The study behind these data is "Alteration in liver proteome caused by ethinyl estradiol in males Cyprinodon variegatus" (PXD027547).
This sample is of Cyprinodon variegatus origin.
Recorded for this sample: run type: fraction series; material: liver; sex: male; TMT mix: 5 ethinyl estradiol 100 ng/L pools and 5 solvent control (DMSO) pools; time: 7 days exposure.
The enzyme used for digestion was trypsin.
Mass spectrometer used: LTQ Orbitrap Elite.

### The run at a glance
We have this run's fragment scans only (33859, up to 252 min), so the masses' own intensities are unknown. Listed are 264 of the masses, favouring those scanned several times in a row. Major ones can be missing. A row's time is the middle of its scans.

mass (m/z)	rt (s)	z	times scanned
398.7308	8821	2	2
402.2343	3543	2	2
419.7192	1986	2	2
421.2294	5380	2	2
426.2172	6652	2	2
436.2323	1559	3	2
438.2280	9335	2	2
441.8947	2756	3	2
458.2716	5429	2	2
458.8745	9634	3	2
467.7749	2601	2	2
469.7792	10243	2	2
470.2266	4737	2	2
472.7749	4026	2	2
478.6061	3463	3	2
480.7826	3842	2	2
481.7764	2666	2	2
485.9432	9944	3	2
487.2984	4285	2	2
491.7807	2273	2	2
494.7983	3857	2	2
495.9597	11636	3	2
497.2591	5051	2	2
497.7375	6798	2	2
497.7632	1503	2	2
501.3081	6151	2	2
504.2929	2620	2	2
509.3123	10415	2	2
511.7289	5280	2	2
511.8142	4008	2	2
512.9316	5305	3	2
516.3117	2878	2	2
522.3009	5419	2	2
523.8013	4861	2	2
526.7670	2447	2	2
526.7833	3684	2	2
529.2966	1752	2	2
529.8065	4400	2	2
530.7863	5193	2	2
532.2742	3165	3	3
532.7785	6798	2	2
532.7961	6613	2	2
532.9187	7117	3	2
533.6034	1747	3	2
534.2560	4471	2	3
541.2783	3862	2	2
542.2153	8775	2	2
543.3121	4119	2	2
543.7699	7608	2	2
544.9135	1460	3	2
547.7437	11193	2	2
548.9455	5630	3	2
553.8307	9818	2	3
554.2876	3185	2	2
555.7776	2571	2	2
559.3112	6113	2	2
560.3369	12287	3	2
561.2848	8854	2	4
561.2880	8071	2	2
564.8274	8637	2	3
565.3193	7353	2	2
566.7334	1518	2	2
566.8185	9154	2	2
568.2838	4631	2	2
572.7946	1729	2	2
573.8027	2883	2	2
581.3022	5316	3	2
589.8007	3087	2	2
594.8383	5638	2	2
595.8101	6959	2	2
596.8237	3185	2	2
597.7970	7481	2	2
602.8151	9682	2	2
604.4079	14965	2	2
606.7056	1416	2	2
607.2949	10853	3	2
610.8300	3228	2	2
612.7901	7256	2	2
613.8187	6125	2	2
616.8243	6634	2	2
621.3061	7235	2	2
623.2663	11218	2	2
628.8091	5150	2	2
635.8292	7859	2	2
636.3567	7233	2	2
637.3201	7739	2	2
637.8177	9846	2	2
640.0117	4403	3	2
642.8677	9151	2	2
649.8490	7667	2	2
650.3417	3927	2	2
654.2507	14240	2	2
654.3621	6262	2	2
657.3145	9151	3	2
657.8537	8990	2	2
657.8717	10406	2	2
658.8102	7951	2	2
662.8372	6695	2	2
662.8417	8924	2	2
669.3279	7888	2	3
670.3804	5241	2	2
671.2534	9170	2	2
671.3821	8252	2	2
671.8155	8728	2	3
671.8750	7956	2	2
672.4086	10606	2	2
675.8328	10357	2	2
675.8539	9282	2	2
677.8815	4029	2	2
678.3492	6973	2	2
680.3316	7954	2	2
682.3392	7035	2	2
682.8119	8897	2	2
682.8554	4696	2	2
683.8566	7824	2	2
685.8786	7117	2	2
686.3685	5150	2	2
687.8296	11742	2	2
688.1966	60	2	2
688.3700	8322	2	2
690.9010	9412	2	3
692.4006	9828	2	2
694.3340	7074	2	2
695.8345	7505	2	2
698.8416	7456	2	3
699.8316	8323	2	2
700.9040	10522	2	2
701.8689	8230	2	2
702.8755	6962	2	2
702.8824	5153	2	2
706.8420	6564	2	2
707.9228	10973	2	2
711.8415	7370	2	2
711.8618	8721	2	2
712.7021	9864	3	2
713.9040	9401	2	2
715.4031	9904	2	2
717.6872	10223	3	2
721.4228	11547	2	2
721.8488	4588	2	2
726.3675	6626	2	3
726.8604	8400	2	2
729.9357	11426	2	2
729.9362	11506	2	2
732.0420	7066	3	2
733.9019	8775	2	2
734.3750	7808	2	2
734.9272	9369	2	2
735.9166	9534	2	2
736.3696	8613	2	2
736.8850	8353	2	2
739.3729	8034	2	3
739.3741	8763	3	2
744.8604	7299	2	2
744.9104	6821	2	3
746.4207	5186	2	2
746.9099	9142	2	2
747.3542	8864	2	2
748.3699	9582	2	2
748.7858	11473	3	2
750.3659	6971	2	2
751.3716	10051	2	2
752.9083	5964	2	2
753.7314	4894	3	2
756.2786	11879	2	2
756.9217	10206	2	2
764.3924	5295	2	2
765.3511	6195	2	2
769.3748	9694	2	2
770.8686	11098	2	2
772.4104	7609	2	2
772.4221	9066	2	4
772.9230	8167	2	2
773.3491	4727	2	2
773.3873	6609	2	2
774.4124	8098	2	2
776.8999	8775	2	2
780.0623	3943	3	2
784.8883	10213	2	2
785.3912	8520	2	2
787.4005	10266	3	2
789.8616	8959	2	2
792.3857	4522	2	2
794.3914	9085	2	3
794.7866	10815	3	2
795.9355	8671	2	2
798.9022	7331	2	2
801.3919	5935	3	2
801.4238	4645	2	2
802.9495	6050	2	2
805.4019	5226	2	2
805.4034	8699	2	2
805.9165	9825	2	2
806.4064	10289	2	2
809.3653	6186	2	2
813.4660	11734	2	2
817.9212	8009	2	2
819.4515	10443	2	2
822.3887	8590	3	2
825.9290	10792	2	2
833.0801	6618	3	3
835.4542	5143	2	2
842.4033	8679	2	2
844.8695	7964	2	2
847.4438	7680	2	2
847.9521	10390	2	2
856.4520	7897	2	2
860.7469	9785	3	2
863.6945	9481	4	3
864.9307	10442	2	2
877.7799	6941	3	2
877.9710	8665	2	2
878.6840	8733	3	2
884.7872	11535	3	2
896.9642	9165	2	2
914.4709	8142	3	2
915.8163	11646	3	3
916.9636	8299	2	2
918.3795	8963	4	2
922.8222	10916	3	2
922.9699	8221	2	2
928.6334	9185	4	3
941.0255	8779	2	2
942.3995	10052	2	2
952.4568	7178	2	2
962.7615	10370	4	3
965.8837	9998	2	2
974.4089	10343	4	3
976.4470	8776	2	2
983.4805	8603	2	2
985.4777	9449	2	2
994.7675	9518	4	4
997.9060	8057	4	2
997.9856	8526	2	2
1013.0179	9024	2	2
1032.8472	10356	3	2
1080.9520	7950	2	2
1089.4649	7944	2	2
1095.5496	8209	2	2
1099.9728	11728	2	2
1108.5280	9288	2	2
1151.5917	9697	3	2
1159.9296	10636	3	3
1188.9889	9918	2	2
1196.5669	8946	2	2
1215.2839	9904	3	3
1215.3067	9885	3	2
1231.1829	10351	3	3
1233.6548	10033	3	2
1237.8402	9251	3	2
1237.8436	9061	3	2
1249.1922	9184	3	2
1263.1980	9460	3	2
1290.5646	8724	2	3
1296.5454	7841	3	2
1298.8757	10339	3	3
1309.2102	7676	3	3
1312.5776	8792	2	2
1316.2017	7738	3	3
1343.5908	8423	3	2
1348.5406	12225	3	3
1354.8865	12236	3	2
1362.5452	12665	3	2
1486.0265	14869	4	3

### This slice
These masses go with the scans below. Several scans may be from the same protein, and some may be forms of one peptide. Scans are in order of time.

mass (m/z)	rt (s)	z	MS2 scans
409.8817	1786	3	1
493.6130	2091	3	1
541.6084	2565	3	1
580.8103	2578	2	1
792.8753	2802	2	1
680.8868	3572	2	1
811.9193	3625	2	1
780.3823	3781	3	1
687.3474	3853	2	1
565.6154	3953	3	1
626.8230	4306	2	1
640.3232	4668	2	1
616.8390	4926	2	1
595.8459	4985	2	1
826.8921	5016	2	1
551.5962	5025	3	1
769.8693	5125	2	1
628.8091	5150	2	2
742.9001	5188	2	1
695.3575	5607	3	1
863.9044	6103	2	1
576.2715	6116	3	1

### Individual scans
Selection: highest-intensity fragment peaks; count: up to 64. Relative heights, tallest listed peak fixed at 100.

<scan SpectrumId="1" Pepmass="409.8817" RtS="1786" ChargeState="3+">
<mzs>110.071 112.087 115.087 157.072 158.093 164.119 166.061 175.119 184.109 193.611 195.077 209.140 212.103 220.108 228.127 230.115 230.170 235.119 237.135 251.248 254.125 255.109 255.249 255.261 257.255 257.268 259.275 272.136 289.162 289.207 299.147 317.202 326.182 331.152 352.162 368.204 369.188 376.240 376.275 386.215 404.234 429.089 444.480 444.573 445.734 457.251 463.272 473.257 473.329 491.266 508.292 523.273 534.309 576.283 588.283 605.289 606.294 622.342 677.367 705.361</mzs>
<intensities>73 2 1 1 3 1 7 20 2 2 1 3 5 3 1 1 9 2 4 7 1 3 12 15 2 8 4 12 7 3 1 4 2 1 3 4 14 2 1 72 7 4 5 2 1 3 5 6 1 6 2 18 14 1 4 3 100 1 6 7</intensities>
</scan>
Explained peaks: y1 +R = 175.119 | y2 +N = 289.162 | y3 +P = 386.215 | y3^2 = 193.611 | y4 +H = 523.273 | y5 +V = 622.342 | y6^2 +D = 369.188 | b1 +[TMT6plex]-S = 317.202 | b2 +S = 404.234 | b3 +S = 491.266 | b4 +D = 606.294 | b5 +V = 705.361 | y1-NH3 = 158.093 | y2-NH3 = 272.136 | y3-H2O = 368.204 | b3-H2O = 473.257 | b4-H2O = 588.283 | a1 = 289.207 | a2 = 376.240 | a3 = 463.272 | a5 = 677.367 | int. PN-CO = 184.109 | int. VH-CO = 209.140 | int. PN = 212.103 | int. HP = 235.119 | int. VH = 237.135 | int. DVH = 352.162 | H immonium = 110.071 | R-NH3 immonium = 112.087 | tag ion = 230.170
Hits:
- [TMT6plex]-SSSDVHPNR, 99%

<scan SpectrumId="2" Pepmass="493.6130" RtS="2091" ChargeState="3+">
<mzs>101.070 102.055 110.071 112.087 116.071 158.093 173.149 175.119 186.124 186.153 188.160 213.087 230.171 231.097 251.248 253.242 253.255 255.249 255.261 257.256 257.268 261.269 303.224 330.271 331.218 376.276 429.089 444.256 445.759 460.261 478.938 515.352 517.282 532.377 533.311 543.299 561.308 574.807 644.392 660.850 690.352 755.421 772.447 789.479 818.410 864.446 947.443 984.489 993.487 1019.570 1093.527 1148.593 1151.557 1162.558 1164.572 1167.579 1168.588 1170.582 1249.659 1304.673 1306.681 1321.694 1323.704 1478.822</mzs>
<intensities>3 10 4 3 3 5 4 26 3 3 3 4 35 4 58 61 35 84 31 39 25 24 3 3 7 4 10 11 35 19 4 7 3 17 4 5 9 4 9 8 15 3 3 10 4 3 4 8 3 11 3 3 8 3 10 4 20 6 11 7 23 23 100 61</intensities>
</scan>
Explained peaks: y1 +R = 175.119 | y2 +K[TMT6plex] = 532.377 | y4 +QE = 789.479 | y6 +TE = 1019.570 | y7^2 +E = 574.807 | b1 +[TMT6plex]-T = 331.218 | b2 +E = 460.261 | b3 +T = 561.308 | b4 +E = 690.352 | b5 +Q = 818.410 | b6 +E = 947.443 | y1-NH3 = 158.093 | y2-NH3 = 515.352 | y3-NH3 = 644.392 | y4-NH3 = 772.447 | b3-H2O = 543.299 | a1 = 303.224 | a3 = 533.311 | p = 1478.822 | Q immonium = 101.070 | E immonium = 102.055 | R-NH3 immonium = 112.087 | tag ion = 230.171
Hits:
- [TMT6plex]-TETEQEK[TMT6plex]R, 99%

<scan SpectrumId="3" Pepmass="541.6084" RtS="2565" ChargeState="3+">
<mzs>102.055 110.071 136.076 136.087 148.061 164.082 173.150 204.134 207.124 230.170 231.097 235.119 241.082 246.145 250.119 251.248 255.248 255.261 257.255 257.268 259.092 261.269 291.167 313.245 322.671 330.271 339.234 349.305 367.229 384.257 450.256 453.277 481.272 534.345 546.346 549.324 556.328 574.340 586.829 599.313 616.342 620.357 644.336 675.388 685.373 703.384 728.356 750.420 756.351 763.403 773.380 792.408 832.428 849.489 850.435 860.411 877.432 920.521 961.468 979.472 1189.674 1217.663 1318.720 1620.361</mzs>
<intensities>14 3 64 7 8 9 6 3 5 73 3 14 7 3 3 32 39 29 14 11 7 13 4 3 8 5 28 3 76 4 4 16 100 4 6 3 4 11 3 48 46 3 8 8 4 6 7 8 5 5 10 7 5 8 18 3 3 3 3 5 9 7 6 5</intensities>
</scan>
Explained peaks: y1 +E = 148.061 | y4 +K[TMT6plex]EE = 763.403 | y5 +S = 850.435 | y6 +E = 979.472 | b1 +[TMT6plex]-H = 367.229 | b2 +N = 481.272 | b3 +Y = 644.336 | b3^2 = 322.671 | b4 +E = 773.380 | b5 +S = 860.411 | b6 +K[TMT6plex] = 1217.663 | y2-H2O = 259.092 | y5-H2O = 832.428 | y6-H2O = 961.468 | b4-NH3 = 756.351 | a1 = 339.234 | a2 = 453.277 | a3 = 616.342 | a6 = 1189.674 | int. ESK[TMT6plex]-H2O = 556.328 | int. ESK[TMT6plex] = 574.340 | int. ESK[TMT6plex]E = 703.384 | E immonium = 102.055 | H immonium = 110.071 | Y immonium = 136.076 | tag ion = 230.170
Hits:
- [TMT6plex]-HNYESK[TMT6plex]EEE, 99%

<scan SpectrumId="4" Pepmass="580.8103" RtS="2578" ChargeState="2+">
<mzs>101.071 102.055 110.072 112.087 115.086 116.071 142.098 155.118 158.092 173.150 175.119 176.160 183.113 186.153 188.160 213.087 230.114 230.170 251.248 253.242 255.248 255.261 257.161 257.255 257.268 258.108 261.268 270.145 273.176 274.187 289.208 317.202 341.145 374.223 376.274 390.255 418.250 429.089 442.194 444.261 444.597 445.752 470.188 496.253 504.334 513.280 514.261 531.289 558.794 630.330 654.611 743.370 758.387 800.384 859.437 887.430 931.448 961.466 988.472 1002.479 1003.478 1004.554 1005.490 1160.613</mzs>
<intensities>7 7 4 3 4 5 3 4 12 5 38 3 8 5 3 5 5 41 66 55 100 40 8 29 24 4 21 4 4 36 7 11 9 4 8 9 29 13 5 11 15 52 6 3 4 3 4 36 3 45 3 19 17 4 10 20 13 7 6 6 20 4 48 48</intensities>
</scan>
Explained peaks: y1 +R = 175.119 | y2 +V = 274.187 | y4 +QE = 531.289 | y6 +PD = 743.370 | b1 +[TMT6plex]-S = 317.202 | b2 +T = 418.250 | b4 +PD = 630.330 | b5 +Q = 758.387 | b6 +E = 887.430 | y1-NH3 = 158.092 | y2-NH3 = 257.161 | y4-H2O = 513.280 | y4-NH3 = 514.261 | a1 = 289.208 | a2 = 390.255 | a6 = 859.437 | p = 1160.613 | int. PDQ = 341.145 | int. TPDQ = 442.194 | int. PDQE = 470.188 | Q immonium = 101.071 | E immonium = 102.055 | R-NH3 immonium = 112.087 | tag ion = 230.170
Hits:
- [TMT6plex]-STPDQEVR, 99%

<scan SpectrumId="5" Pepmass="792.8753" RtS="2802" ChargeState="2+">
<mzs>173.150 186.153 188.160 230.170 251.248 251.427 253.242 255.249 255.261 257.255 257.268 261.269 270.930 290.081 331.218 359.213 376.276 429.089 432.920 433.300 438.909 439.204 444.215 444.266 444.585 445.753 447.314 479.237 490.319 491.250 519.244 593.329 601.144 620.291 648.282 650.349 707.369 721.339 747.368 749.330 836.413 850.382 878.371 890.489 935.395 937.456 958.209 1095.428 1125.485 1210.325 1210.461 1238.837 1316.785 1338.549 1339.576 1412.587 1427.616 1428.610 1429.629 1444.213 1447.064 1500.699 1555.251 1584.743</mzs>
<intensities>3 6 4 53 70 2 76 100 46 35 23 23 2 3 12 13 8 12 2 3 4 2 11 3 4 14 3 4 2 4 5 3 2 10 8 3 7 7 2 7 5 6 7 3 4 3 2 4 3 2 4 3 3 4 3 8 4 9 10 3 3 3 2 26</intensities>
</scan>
Explained peaks: y1 +K[TMT6plex] = 376.276 | y2 +N = 490.319 | y3 +C[Carbamidomethyl] = 650.349 | y4 +G = 707.369 | y5 +E = 836.413 | y6 +T = 937.456 | b1 +[TMT6plex]-E = 359.213 | b2 +C[Carbamidomethyl] = 519.244 | b3 +E = 648.282 | b4 +T = 749.330 | b5 +E = 878.371 | b6 +G = 935.395 | b7 +C[Carbamidomethyl] = 1095.428 | a1 = 331.218 | a2 = 491.250 | a3 = 620.291 | a4 = 721.339 | a5 = 850.382 | p = 1584.743 | tag ion = 230.170
Hits:
- [TMT6plex]-EC[Carbamidomethyl]ETEGC[Carbamidomethyl]NK[TMT6plex], 90%

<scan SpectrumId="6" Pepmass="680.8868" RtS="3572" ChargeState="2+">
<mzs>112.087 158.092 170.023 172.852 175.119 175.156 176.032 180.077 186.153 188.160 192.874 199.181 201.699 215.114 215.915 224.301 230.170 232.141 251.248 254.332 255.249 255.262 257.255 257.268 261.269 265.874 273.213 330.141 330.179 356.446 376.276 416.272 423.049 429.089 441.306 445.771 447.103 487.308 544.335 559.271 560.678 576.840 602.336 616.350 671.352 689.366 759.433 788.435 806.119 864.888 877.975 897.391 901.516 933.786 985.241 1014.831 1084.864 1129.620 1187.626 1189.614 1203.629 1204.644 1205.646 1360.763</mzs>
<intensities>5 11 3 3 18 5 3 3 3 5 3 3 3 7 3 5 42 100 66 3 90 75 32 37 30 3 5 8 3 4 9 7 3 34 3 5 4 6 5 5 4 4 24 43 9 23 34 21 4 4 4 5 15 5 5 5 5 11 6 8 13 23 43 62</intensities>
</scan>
Explained peaks: y1 +R = 175.119 | y2 +G = 232.141 | y7 = 759.433 | b2 +K[TMT6plex]E = 487.308 | b3 +D = 602.336 | b4 +S = 689.366 | b5 +V = 788.435 | b6 +I = 901.516 | b8 +ID = 1129.620 | y1-NH3 = 158.092 | y2-NH3 = 215.114 | y3-NH3 = 330.141 | b4-H2O = 671.352 | p = 1360.763 | R-NH3 immonium = 112.087 | tag ion = 230.170
Hits:
- K[TMT6plex]EDSVIIDGR, 65%
- [TMT6plex]-KEDSVIIDGR, 25%
The doubt is over which residue is modified.

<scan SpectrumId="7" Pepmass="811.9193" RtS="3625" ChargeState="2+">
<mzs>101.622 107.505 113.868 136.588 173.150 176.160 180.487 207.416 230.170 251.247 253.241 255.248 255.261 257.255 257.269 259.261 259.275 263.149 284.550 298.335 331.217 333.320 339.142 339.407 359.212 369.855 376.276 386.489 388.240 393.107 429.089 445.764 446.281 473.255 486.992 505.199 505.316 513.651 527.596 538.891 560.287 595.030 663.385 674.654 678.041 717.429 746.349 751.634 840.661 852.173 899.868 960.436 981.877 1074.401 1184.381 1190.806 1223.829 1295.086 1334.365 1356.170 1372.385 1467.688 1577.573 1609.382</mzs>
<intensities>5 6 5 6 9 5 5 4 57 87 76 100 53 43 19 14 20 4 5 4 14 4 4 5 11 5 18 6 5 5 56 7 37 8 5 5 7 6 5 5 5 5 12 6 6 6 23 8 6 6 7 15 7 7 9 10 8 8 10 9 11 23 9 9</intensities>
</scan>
Explained peaks: y1 +K[TMT6plex] = 376.276 | y2 +E = 505.316 | y4 +SA = 663.385 | b1 +[TMT6plex]-E = 359.212 | b2 +N = 473.255 | b5 +TGD = 746.349 | b7 +VD = 960.436 | a1 = 331.217 | tag ion = 230.170
Hits:
- [TMT6plex]-ENTGDVDSAEK[TMT6plex], 85%

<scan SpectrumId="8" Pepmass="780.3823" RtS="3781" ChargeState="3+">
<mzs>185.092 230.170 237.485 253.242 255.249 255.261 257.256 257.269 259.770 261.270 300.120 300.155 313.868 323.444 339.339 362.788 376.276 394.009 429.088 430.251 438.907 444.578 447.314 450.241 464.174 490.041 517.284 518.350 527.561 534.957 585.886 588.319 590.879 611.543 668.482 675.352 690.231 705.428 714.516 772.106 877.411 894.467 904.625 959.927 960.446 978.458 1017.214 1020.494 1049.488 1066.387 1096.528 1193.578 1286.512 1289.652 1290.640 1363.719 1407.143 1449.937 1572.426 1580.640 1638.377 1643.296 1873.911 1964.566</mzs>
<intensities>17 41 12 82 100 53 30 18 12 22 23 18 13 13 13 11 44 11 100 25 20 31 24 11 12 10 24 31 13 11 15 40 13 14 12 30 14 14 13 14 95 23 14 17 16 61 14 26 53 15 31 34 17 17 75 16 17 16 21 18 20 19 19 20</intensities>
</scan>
Explained peaks: y1 +K[TMT6plex] = 376.276 | y2 +A = 447.314 | y3 +A = 518.350 | y7 = 894.467 | y9 +SD = 1096.528 | y10 +P = 1193.578 | y11 +P = 1290.640 | b2 +[TMT6plex]-AE = 430.251 | b3 +S = 517.284 | b4 +A = 588.319 | b5 +S = 675.352 | b7 +SD = 877.411 | b8 +T = 978.458 | b9 +A = 1049.488 | b8-H2O = 960.446 | int. PSD = 300.120 | tag ion = 230.170
Hits:
- [TMT6plex]-AESASSDTAPPSDSSSDAAK[TMT6plex], 99%

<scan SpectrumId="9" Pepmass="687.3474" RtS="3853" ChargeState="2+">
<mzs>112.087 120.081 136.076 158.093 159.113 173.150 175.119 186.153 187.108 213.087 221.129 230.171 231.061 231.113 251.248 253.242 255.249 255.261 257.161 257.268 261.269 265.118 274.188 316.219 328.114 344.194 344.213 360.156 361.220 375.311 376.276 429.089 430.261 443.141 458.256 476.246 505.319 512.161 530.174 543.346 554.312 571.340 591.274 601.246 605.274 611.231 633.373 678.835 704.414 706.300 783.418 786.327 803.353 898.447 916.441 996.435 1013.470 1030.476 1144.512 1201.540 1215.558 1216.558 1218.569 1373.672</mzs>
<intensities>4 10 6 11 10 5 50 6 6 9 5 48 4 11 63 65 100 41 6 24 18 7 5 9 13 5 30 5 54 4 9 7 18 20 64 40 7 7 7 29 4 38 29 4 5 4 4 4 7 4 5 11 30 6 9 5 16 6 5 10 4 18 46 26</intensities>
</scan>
Explained peaks: y1 +R = 175.119 | y2 +V = 274.188 | y3 +S = 361.220 | y4 +D = 476.246 | y5 +D = 591.274 | y6 +D = 706.300 | y7 +P = 803.353 | y8 +L = 916.441 | y9 +N = 1030.476 | b1 +[TMT6plex]-N = 344.213 | b2 +N = 458.256 | b3 +L = 571.340 | b5 +PD = 783.418 | b6 +D = 898.447 | b7 +D = 1013.470 | y1-NH3 = 158.093 | y2-NH3 = 257.161 | y3-NH3 = 344.194 | y7-NH3 = 786.327 | b3-NH3 = 554.312 | a1 = 316.219 | a2 = 430.261 | a3 = 543.346 | p-NH3^2 = 678.835 | int. SV-CO = 159.113 | int. SV = 187.108 | int. PD = 213.087 | int. DD = 231.061 | int. PDD = 328.114 | int. PDDD = 443.141 | int. PDDDS = 530.174 | R-NH3 immonium = 112.087 | tag ion = 230.171
Hits:
- [TMT6plex]-NNLPDDDSVR, 99%

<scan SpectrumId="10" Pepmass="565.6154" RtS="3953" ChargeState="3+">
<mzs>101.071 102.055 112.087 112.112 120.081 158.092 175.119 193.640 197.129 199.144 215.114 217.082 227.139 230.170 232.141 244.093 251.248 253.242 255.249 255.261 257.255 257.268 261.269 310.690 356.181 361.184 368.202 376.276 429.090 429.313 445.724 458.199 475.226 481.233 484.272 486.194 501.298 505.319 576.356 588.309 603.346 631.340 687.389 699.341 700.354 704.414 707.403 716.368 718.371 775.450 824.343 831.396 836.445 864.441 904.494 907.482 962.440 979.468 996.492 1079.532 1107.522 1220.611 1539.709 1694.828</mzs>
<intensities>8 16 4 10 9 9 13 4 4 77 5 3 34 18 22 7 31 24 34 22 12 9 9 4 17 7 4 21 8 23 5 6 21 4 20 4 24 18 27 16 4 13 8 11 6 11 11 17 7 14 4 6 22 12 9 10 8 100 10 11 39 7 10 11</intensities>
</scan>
Explained peaks: y1 +R = 175.119 | y2 +G = 232.141 | y3 +E = 361.184 | y4 +N = 475.226 | y5 +L = 588.309 | y6 +Q = 716.368 | y7 +D = 831.396 | b1^2 +[TMT6plex]-R = 193.640 | b2 +D = 501.298 | b4^2 +FS = 368.202 | b5 +E = 864.441 | b6 +D = 979.468 | b7 +Q = 1107.522 | b8 +L = 1220.611 | y1-NH3 = 158.092 | y2-NH3 = 215.114 | y4-NH3 = 458.199 | y6-NH3 = 699.341 | b2-NH3 = 484.272 | b3-NH3 = 631.340 | b4-NH3 = 718.371 | b6-NH3 = 962.440 | b6-H2O^2 = 481.233 | a5 = 836.445 | a7 = 1079.532 | p = 1694.828 | Q immonium = 101.071 | E immonium = 102.055 | R-NH3 immonium = 112.087 | F immonium = 120.081 | tag ion = 230.170
Hits:
- [TMT6plex]-RDFSEDQLNEGR, 99%

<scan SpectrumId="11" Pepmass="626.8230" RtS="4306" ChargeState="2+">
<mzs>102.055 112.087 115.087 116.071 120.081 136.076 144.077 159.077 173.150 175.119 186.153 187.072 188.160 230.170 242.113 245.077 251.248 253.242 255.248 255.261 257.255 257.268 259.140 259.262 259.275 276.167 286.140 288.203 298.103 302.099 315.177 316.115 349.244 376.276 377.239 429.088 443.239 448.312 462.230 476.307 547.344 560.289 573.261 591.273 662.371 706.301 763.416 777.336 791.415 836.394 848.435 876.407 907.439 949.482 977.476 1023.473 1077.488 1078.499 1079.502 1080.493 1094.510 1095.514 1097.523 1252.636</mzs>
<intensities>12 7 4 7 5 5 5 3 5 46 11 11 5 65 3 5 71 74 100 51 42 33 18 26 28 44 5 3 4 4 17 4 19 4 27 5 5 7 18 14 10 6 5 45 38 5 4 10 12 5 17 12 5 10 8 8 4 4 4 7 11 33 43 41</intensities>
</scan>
Explained peaks: y1 +R = 175.119 | y2 +T = 276.167 | y4 +GE = 462.230 | y5 +E = 591.273 | y6 +D = 706.301 | y7 +A = 777.336 | y8 +V = 876.407 | b1 +[TMT6plex]-F = 377.239 | b2 +V = 476.307 | b3 +A = 547.344 | b4 +D = 662.371 | b5 +E = 791.415 | b6 +G = 848.435 | b7 +E = 977.476 | y2-NH3 = 259.140 | y5-H2O = 573.261 | a1 = 349.244 | a2 = 448.312 | a5 = 763.416 | a7 = 949.482 | p = 1252.636 | int. VAD = 286.140 | int. ADE-H2O = 298.103 | int. DEG = 302.099 | int. ADE = 316.115 | E immonium = 102.055 | R-NH3 immonium = 112.087 | F immonium = 120.081 | tag ion = 230.170
Hits:
- [TMT6plex]-FVADEGETR, 99%

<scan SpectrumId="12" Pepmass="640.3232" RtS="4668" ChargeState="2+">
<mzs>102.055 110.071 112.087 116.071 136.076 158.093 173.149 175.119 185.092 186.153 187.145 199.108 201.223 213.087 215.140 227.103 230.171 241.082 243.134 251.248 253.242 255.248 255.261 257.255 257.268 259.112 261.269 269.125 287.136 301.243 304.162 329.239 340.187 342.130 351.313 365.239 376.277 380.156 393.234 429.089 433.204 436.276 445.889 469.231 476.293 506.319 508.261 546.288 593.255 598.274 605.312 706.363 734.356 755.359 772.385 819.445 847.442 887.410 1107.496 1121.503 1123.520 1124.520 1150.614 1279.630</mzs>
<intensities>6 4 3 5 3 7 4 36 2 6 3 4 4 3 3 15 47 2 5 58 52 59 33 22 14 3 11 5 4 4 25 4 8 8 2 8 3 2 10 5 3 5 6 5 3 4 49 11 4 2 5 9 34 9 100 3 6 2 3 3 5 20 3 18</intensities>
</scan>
Explained peaks: y1 +R = 175.119 | y2 +E = 304.162 | y3 +E = 433.204 | y4 +L = 546.288 | y6 +PE = 772.385 | y7 +D = 887.410 | b1 +[TMT6plex]-Y = 393.234 | b2 +D = 508.261 | b3 +P = 605.312 | b4 +E = 734.356 | b5 +L = 847.442 | y1-NH3 = 158.093 | y2-NH3 = 287.136 | y6-NH3 = 755.359 | a1 = 365.239 | a4 = 706.363 | a5 = 819.445 | p = 1279.630 | int. PEL = 340.187 | int. DPE = 342.130 | int. PELE = 469.231 | int. PELEE = 598.274 | E immonium = 102.055 | R-NH3 immonium = 112.087 | Y immonium = 136.076 | tag ion = 230.171
Hits:
- [TMT6plex]-YDPELEER, 99%

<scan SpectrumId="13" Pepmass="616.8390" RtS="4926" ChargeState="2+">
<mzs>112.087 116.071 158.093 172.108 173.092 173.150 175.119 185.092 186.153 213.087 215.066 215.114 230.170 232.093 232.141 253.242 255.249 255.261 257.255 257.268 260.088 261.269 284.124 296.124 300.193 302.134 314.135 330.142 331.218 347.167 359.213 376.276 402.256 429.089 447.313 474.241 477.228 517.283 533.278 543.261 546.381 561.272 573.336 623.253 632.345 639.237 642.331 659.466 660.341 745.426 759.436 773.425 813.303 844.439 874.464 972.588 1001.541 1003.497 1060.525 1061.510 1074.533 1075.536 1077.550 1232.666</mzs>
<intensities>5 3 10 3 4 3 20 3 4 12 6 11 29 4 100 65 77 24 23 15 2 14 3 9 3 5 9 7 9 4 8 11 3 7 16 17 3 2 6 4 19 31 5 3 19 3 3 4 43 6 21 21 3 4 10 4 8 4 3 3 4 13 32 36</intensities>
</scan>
Explained peaks: y1 +R = 175.119 | y2 +G = 232.141 | y3 +D = 347.167 | y5 +II = 573.336 | y7 +SV = 759.436 | y8 +D = 874.464 | b1 +[TMT6plex]-E = 359.213 | b2 +D = 474.241 | b3 +S = 561.272 | b4 +V = 660.341 | b5 +I = 773.425 | b7 +ID = 1001.541 | y1-NH3 = 158.093 | y2-NH3 = 215.114 | y3-NH3 = 330.142 | b3-H2O = 543.261 | b4-H2O = 642.331 | a1 = 331.218 | a3 = 533.278 | a4 = 632.345 | a5 = 745.426 | p = 1232.666 | int. DSV-H2O = 284.124 | int. SVI = 300.193 | int. DSV = 302.134 | R-NH3 immonium = 112.087 | tag ion = 230.170
Hits:
- [TMT6plex]-EDSVIIDGR, 99%

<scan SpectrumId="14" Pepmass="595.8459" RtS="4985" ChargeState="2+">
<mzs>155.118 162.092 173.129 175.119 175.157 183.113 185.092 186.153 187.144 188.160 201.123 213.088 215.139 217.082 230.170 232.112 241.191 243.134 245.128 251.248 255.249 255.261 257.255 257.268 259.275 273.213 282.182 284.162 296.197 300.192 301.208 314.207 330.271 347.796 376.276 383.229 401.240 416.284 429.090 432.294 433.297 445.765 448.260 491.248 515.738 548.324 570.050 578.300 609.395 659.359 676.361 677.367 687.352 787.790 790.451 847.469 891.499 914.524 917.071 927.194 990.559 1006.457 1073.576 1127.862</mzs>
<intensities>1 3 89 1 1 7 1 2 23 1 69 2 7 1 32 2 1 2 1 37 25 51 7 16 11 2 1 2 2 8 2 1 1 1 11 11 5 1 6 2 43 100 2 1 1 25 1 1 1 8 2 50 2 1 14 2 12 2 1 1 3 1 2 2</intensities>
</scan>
Explained peaks: y1 +K[TMT6plex] = 376.276 | y2 +G = 433.297 | y3 +D = 548.324 | y4 +E = 677.367 | y5 +I = 790.451 | y6 +T = 891.499 | y7 +V = 990.559 | b2 +SI = 201.123 | b3 +V = 300.192 | b4 +T = 401.240 | y4-H2O = 659.359 | b2-H2O = 183.113 | b3-H2O = 282.182 | b4-H2O = 383.229 | a2 = 173.129 | int. TI-CO = 187.144 | int. TI = 215.139 | int. IE = 243.134 | int. IVT-H2O = 296.197 | int. IVT = 314.207 | tag ion = 230.170
Hits:
- SIVTIEDGK[TMT6plex], 99%

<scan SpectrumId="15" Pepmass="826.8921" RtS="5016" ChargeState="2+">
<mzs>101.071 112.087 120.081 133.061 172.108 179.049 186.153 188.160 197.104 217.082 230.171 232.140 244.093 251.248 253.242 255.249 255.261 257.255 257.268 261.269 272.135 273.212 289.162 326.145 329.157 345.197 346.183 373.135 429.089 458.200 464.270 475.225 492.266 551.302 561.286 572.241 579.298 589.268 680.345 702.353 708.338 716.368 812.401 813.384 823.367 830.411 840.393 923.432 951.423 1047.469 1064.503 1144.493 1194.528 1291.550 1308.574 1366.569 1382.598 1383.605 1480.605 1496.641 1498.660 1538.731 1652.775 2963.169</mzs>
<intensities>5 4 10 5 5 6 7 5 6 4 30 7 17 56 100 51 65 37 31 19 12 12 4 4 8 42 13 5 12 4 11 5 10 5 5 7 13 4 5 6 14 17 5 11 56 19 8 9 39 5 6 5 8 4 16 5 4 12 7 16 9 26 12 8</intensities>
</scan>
Explained peaks: y1 +N = 133.061 | y2 +R = 289.162 | y3 +G = 346.183 | y4 +E = 475.225 | y5 +N = 589.268 | y6 +L = 702.353 | y7 +Q = 830.411 | y11 = 1308.574 | b1 +[TMT6plex]-D = 345.197 | b2 +F = 492.266 | b3 +S = 579.298 | b4 +E = 708.338 | b5 +D = 823.367 | b6 +Q = 951.423 | b7 +L = 1064.503 | y2-NH3 = 272.135 | y3-NH3 = 329.157 | y4-NH3 = 458.200 | y5-NH3 = 572.241 | y7-H2O = 812.401 | y7-NH3 = 813.384 | y10-NH3 = 1144.493 | y11-NH3 = 1291.550 | b3-H2O = 561.286 | a2 = 464.270 | a3 = 551.302 | a4 = 680.345 | a6 = 923.432 | p = 1652.775 | int. EDQ = 373.135 | Q immonium = 101.071 | R-NH3 immonium = 112.087 | F immonium = 120.081 | tag ion = 230.171
Hits:
- [TMT6plex]-DFSEDQLNEGRN, 99%

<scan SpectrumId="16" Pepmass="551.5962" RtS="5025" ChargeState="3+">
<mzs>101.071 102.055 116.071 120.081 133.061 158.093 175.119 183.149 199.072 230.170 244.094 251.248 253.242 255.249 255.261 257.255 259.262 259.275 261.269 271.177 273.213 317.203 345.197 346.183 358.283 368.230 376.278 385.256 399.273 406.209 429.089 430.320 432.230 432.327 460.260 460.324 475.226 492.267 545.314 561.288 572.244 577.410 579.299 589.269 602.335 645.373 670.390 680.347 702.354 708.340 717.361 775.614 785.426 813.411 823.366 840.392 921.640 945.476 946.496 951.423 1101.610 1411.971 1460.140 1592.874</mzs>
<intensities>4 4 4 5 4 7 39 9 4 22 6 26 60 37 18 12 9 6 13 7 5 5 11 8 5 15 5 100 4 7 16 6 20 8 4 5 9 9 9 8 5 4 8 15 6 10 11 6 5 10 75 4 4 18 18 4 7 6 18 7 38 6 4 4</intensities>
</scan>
The same neutral mass as scan 15, in a different charge state and at about the same time. The peaks in common include scan 15's b4, b5, b6, y1, y3, y4, y5 and y6.
Explained peaks: y1 +N = 133.061 | y3 +GR = 346.183 | y4 +E = 475.226 | y5 +N = 589.269 | y6 +L = 702.354 | b1 +[TMT6plex]-D = 345.197 | b2 +F = 492.267 | b3 +S = 579.299 | b4 +E = 708.340 | b5 +D = 823.366 | b6 +Q = 951.423 | y5-NH3 = 572.244 | b3-H2O = 561.288 | a1 = 317.203 | a4 = 680.347 | Q immonium = 101.071 | E immonium = 102.055 | F immonium = 120.081 | tag ion = 230.170
Hits:
- [TMT6plex]-DFSEDQLNEGRN, 90%

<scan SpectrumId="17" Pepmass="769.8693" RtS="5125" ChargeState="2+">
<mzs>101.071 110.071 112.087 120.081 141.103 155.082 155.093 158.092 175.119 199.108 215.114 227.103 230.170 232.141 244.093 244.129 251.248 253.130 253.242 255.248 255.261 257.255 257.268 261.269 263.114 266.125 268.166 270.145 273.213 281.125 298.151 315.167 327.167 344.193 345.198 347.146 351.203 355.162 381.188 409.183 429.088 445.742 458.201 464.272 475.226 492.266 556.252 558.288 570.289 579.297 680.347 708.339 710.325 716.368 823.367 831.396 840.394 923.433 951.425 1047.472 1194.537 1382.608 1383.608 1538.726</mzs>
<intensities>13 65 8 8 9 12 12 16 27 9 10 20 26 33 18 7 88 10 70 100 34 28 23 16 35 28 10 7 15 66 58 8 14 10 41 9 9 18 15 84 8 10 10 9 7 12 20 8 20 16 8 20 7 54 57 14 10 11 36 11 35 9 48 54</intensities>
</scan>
Compared with scan 16, the neutral mass is about 114.04 Da lighter. The peaks in common include that scan's b1, b2, b3, b4, b5 and b6. Shifted by that mass: that scan's y3 to 232.141 (y2 here), y5 to 475.226 (y4 here).
Explained peaks: y1 +R = 175.119 | y2 +G = 232.141 | y4 +NE = 475.226 | y6 +QL = 716.368 | y7 +D = 831.396 | y9 +SE = 1047.472 | y10 +F = 1194.537 | b1 +[TMT6plex]-D = 345.198 | b2 +F = 492.266 | b3 +S = 579.297 | b4 +E = 708.339 | b5 +D = 823.367 | b6 +Q = 951.425 | y1-NH3 = 158.092 | y2-NH3 = 215.114 | y4-NH3 = 458.201 | a2 = 464.272 | a4 = 680.347 | a6 = 923.433 | p = 1538.726 | Q immonium = 101.071 | R-NH3 immonium = 112.087 | F immonium = 120.081 | tag ion = 230.170
Hits:
- [TMT6plex]-DFSEDQLNEGR, 99%

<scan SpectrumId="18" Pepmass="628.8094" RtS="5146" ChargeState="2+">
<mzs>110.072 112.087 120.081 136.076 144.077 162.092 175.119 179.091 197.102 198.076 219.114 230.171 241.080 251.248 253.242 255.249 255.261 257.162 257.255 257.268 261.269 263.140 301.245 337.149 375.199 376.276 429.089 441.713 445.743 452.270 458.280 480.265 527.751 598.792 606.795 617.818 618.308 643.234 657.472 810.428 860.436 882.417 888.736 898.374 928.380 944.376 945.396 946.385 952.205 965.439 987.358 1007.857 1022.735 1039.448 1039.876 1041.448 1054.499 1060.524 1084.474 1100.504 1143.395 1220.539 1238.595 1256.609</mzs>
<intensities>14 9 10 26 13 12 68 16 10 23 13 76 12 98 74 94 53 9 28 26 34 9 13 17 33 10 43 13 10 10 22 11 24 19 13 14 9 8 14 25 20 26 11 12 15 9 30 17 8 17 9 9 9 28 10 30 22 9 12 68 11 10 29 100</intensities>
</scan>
Explained peaks: -
Hits: no confident match

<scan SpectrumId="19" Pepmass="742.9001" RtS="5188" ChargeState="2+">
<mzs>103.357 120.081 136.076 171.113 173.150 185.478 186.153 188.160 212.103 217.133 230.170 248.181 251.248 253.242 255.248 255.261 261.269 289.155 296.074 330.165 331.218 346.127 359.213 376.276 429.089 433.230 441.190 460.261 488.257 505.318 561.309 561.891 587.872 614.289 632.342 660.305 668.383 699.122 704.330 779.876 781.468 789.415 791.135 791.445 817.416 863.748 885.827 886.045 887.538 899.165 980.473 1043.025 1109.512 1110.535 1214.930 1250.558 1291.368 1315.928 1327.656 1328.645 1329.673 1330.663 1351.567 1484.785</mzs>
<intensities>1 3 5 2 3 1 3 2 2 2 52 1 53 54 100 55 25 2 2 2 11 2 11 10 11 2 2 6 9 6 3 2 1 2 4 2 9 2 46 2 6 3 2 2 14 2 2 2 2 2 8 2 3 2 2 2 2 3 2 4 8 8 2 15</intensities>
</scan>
Explained peaks: y1 +K[TMT6plex] = 376.276 | y2 +E = 505.318 | y3 +Y = 668.383 | y4 +L = 781.468 | b1 +[TMT6plex]-E = 359.213 | b2 +E = 488.257 | b4 +TD = 704.330 | b5 +L = 817.416 | b6 +Y = 980.473 | b7 +E = 1109.512 | a1 = 331.218 | a2 = 460.261 | a3 = 561.309 | a5 = 789.415 | p = 1484.785 | int. TDL = 330.165 | int. ETD = 346.127 | Y immonium = 136.076 | tag ion = 230.170
Hits:
- [TMT6plex]-EETDLYEK[TMT6plex], 99%

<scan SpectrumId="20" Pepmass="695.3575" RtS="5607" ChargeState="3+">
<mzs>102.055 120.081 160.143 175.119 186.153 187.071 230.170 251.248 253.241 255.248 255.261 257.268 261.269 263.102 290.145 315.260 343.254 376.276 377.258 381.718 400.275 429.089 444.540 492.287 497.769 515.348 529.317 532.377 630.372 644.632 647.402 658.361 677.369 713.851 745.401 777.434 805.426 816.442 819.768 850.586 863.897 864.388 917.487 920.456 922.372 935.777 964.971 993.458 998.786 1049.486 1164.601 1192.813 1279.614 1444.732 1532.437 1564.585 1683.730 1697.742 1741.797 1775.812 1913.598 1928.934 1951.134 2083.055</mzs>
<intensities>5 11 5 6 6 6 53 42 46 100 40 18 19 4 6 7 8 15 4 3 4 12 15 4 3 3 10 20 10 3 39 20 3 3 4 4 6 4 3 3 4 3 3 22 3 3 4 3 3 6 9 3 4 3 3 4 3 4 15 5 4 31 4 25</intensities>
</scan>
Explained peaks: y1 +K[TMT6plex] = 376.276 | y2 +R = 532.377 | y3 +D = 647.402 | y4^2 +D = 381.718 | y8 = 1164.601 | y9 +D = 1279.614 | y10^2 +F = 713.851 | y13 +GEE = 1741.797 | b1 +[TMT6plex]-L = 343.254 | b2 +G = 400.275 | b3 +E = 529.317 | b4 +E = 658.361 | b5 +F = 805.426 | b6 +D = 920.456 | b7 +E = 1049.486 | y2-NH3 = 515.348 | y3-NH3 = 630.372 | y4-NH3 = 745.401 | y5-NH3 = 816.442 | y6-NH3 = 917.487 | a1 = 315.260 | a5 = 777.434 | E immonium = 102.055 | F immonium = 120.081 | tag ion = 230.170
Hits:
- [TMT6plex]-LGEEFDETTADDRK[TMT6plex], 99%

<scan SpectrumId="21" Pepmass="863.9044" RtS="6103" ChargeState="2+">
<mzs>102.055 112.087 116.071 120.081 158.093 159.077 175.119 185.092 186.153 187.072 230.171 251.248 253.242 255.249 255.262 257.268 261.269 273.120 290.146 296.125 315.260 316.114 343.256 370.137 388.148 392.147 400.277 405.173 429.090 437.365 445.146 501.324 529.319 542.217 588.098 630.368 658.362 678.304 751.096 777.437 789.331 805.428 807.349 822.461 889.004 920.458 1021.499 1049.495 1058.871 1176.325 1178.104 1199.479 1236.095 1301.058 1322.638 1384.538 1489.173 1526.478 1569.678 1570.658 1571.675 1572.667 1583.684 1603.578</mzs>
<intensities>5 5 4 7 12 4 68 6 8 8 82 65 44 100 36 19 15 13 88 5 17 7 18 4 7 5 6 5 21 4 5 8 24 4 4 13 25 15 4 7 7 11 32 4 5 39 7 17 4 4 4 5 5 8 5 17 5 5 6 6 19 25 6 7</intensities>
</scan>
Against scan 20, this peptide measures about 357.26 Da lighter. Recurring here: scan 20's b1, b2, b3, b4, b5, b6 and b7. Moved by the same mass: scan 20's y2 to 175.119 (y1 here), y3 to 290.146 (y2 here), y8 to 807.349 (y7 here).
Explained peaks: y1 +R = 175.119 | y2 +D = 290.146 | y3 +D = 405.173 | y6 +TTA = 678.304 | y7 +E = 807.349 | b1 +[TMT6plex]-L = 343.256 | b2 +G = 400.277 | b3 +E = 529.319 | b4 +E = 658.362 | b5 +F = 805.428 | b6 +D = 920.458 | b7 +E = 1049.495 | b10 +TTA = 1322.638 | y1-NH3 = 158.093 | y2-NH3 = 273.120 | y3-NH3 = 388.148 | y7-H2O = 789.331 | a1 = 315.260 | a3 = 501.324 | a4 = 630.368 | a5 = 777.437 | a7 = 1021.499 | int. GE-CO = 159.077 | int. GE = 187.072 | int. GEE = 316.114 | int. EFD = 392.147 | E immonium = 102.055 | R-NH3 immonium = 112.087 | F immonium = 120.081 | tag ion = 230.171
Hits:
- [TMT6plex]-LGEEFDETTADDR, 99%

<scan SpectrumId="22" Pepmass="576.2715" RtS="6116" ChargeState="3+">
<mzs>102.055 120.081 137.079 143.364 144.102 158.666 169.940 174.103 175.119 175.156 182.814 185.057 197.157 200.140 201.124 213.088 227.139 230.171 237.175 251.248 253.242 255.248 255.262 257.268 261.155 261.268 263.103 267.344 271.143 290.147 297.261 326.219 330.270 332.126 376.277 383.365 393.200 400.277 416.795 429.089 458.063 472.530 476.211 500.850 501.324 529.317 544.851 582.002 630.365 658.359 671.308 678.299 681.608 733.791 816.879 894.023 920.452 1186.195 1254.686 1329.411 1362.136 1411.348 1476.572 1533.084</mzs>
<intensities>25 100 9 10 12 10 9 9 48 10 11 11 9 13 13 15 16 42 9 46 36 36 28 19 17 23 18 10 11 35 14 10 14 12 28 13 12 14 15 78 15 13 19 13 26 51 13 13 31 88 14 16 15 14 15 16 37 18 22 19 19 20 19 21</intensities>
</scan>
Same neutral mass as scan 21, in a different charge state and at about the same time. Shared peaks include scan 21's b2, b3, b4, b6, y1, y2 and y6.
Explained peaks: y1 +R = 175.119 | y2 +D = 290.147 | y4 +AD = 476.211 | y6 +TT = 678.299 | b2 +[TMT6plex]-LG = 400.277 | b3 +E = 529.317 | b4 +E = 658.359 | b6 +FD = 920.452 | a3 = 501.324 | a4 = 630.365 | E immonium = 102.055 | F immonium = 120.081 | tag ion = 230.171
Hits:
- [TMT6plex]-LGEEFDETTADDR, 99%

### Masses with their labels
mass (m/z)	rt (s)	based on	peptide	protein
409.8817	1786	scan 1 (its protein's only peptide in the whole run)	[TMT6plex]-SSSDVHPNR	Acyl-CoA dehydrogenase family member 11 (A0A3Q2DNG6) (rests on one peptide)
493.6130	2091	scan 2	[TMT6plex]-TETEQEK[TMT6plex]R	Ribosome biogenesis protein BRX1 homolog (A0A3Q2D6Q6)
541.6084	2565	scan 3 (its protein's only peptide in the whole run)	[TMT6plex]-HNYESK[TMT6plex]EEE	Complex III subunit 9 (A0A3Q2EHL1) (rests on one peptide)
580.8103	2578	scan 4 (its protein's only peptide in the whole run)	[TMT6plex]-STPDQEVR	ARL3 (rests on one peptide)
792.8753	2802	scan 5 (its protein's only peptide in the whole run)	[TMT6plex]-EC[Carbamidomethyl]ETEGC[Carbamidomethyl]NK[TMT6plex]	Methionine aminopeptidase (A0A3Q2G0B5) (rests on one peptide)
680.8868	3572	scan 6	K[TMT6plex]EDSVIIDGR (site uncertain)	Glycerate kinase (A0A3Q2CIU7)
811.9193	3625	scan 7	[TMT6plex]-ENTGDVDSAEK[TMT6plex]	Glycerate kinase (A0A3Q2CIU7)
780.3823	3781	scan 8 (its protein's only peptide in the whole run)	[TMT6plex]-AESASSDTAPPSDSSSDAAK[TMT6plex]	General vesicular transport factor p115 (A0A3Q2CT74) (rests on one peptide)
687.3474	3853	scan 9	[TMT6plex]-NNLPDDDSVR	Glycerate kinase (A0A3Q2CIU7)
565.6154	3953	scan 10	[TMT6plex]-RDFSEDQLNEGR	Transgelin (A0A3Q2DJT9)
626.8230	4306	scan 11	[TMT6plex]-FVADEGETR	Ribosome biogenesis protein BRX1 homolog (A0A3Q2D6Q6)
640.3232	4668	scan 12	[TMT6plex]-YDPELEER	Transgelin (A0A3Q2DJT9)
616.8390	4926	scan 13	[TMT6plex]-EDSVIIDGR	Glycerate kinase (A0A3Q2CIU7)
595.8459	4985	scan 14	SIVTIEDGK[TMT6plex]	Cellular retinoic acid-binding protein 1 (A0A3Q2CK43)
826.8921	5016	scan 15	[TMT6plex]-DFSEDQLNEGRN	Transgelin (A0A3Q2DJT9)
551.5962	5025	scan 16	[TMT6plex]-DFSEDQLNEGRN	Transgelin (A0A3Q2DJT9)
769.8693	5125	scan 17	[TMT6plex]-DFSEDQLNEGR	Transgelin (A0A3Q2DJT9)
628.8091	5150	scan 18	not assigned	-
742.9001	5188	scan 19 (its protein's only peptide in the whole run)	[TMT6plex]-EETDLYEK[TMT6plex]	Arylsulfatase H (A0A3Q2DDH5) (rests on one peptide)
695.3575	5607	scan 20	[TMT6plex]-LGEEFDETTADDRK[TMT6plex]	Cellular retinoic acid-binding protein 1 (A0A3Q2CK43)
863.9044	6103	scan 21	[TMT6plex]-LGEEFDETTADDR	Cellular retinoic acid-binding protein 1 (A0A3Q2CK43)
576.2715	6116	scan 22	[TMT6plex]-LGEEFDETTADDR	Cellular retinoic acid-binding protein 1 (A0A3Q2CK43)

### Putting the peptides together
- Scans 2 and 11: 2 peptides of Ribosome biogenesis protein BRX1 homolog (A0A3Q2D6Q6). These scans cover residues 23-39 of its 343 residues.
- Scans 6, 7, 9 and 13: 4 peptides of Glycerate kinase (A0A3Q2CIU7). These scans cover residues 57-66, 137-146 and 290-300 of its 524 residues.
- Scans 10, 12, 15, 16 and 17: 4 peptides of Transgelin (A0A3Q2DJT9). These scans cover residues 22-29 and 159-171 of its 201 residues.
- Scans 14, 20, 21 and 22: 3 peptides of Cellular retinoic acid-binding protein 1 (A0A3Q2CK43). These scans cover residues 112-125 and 128-136 of its 178 residues.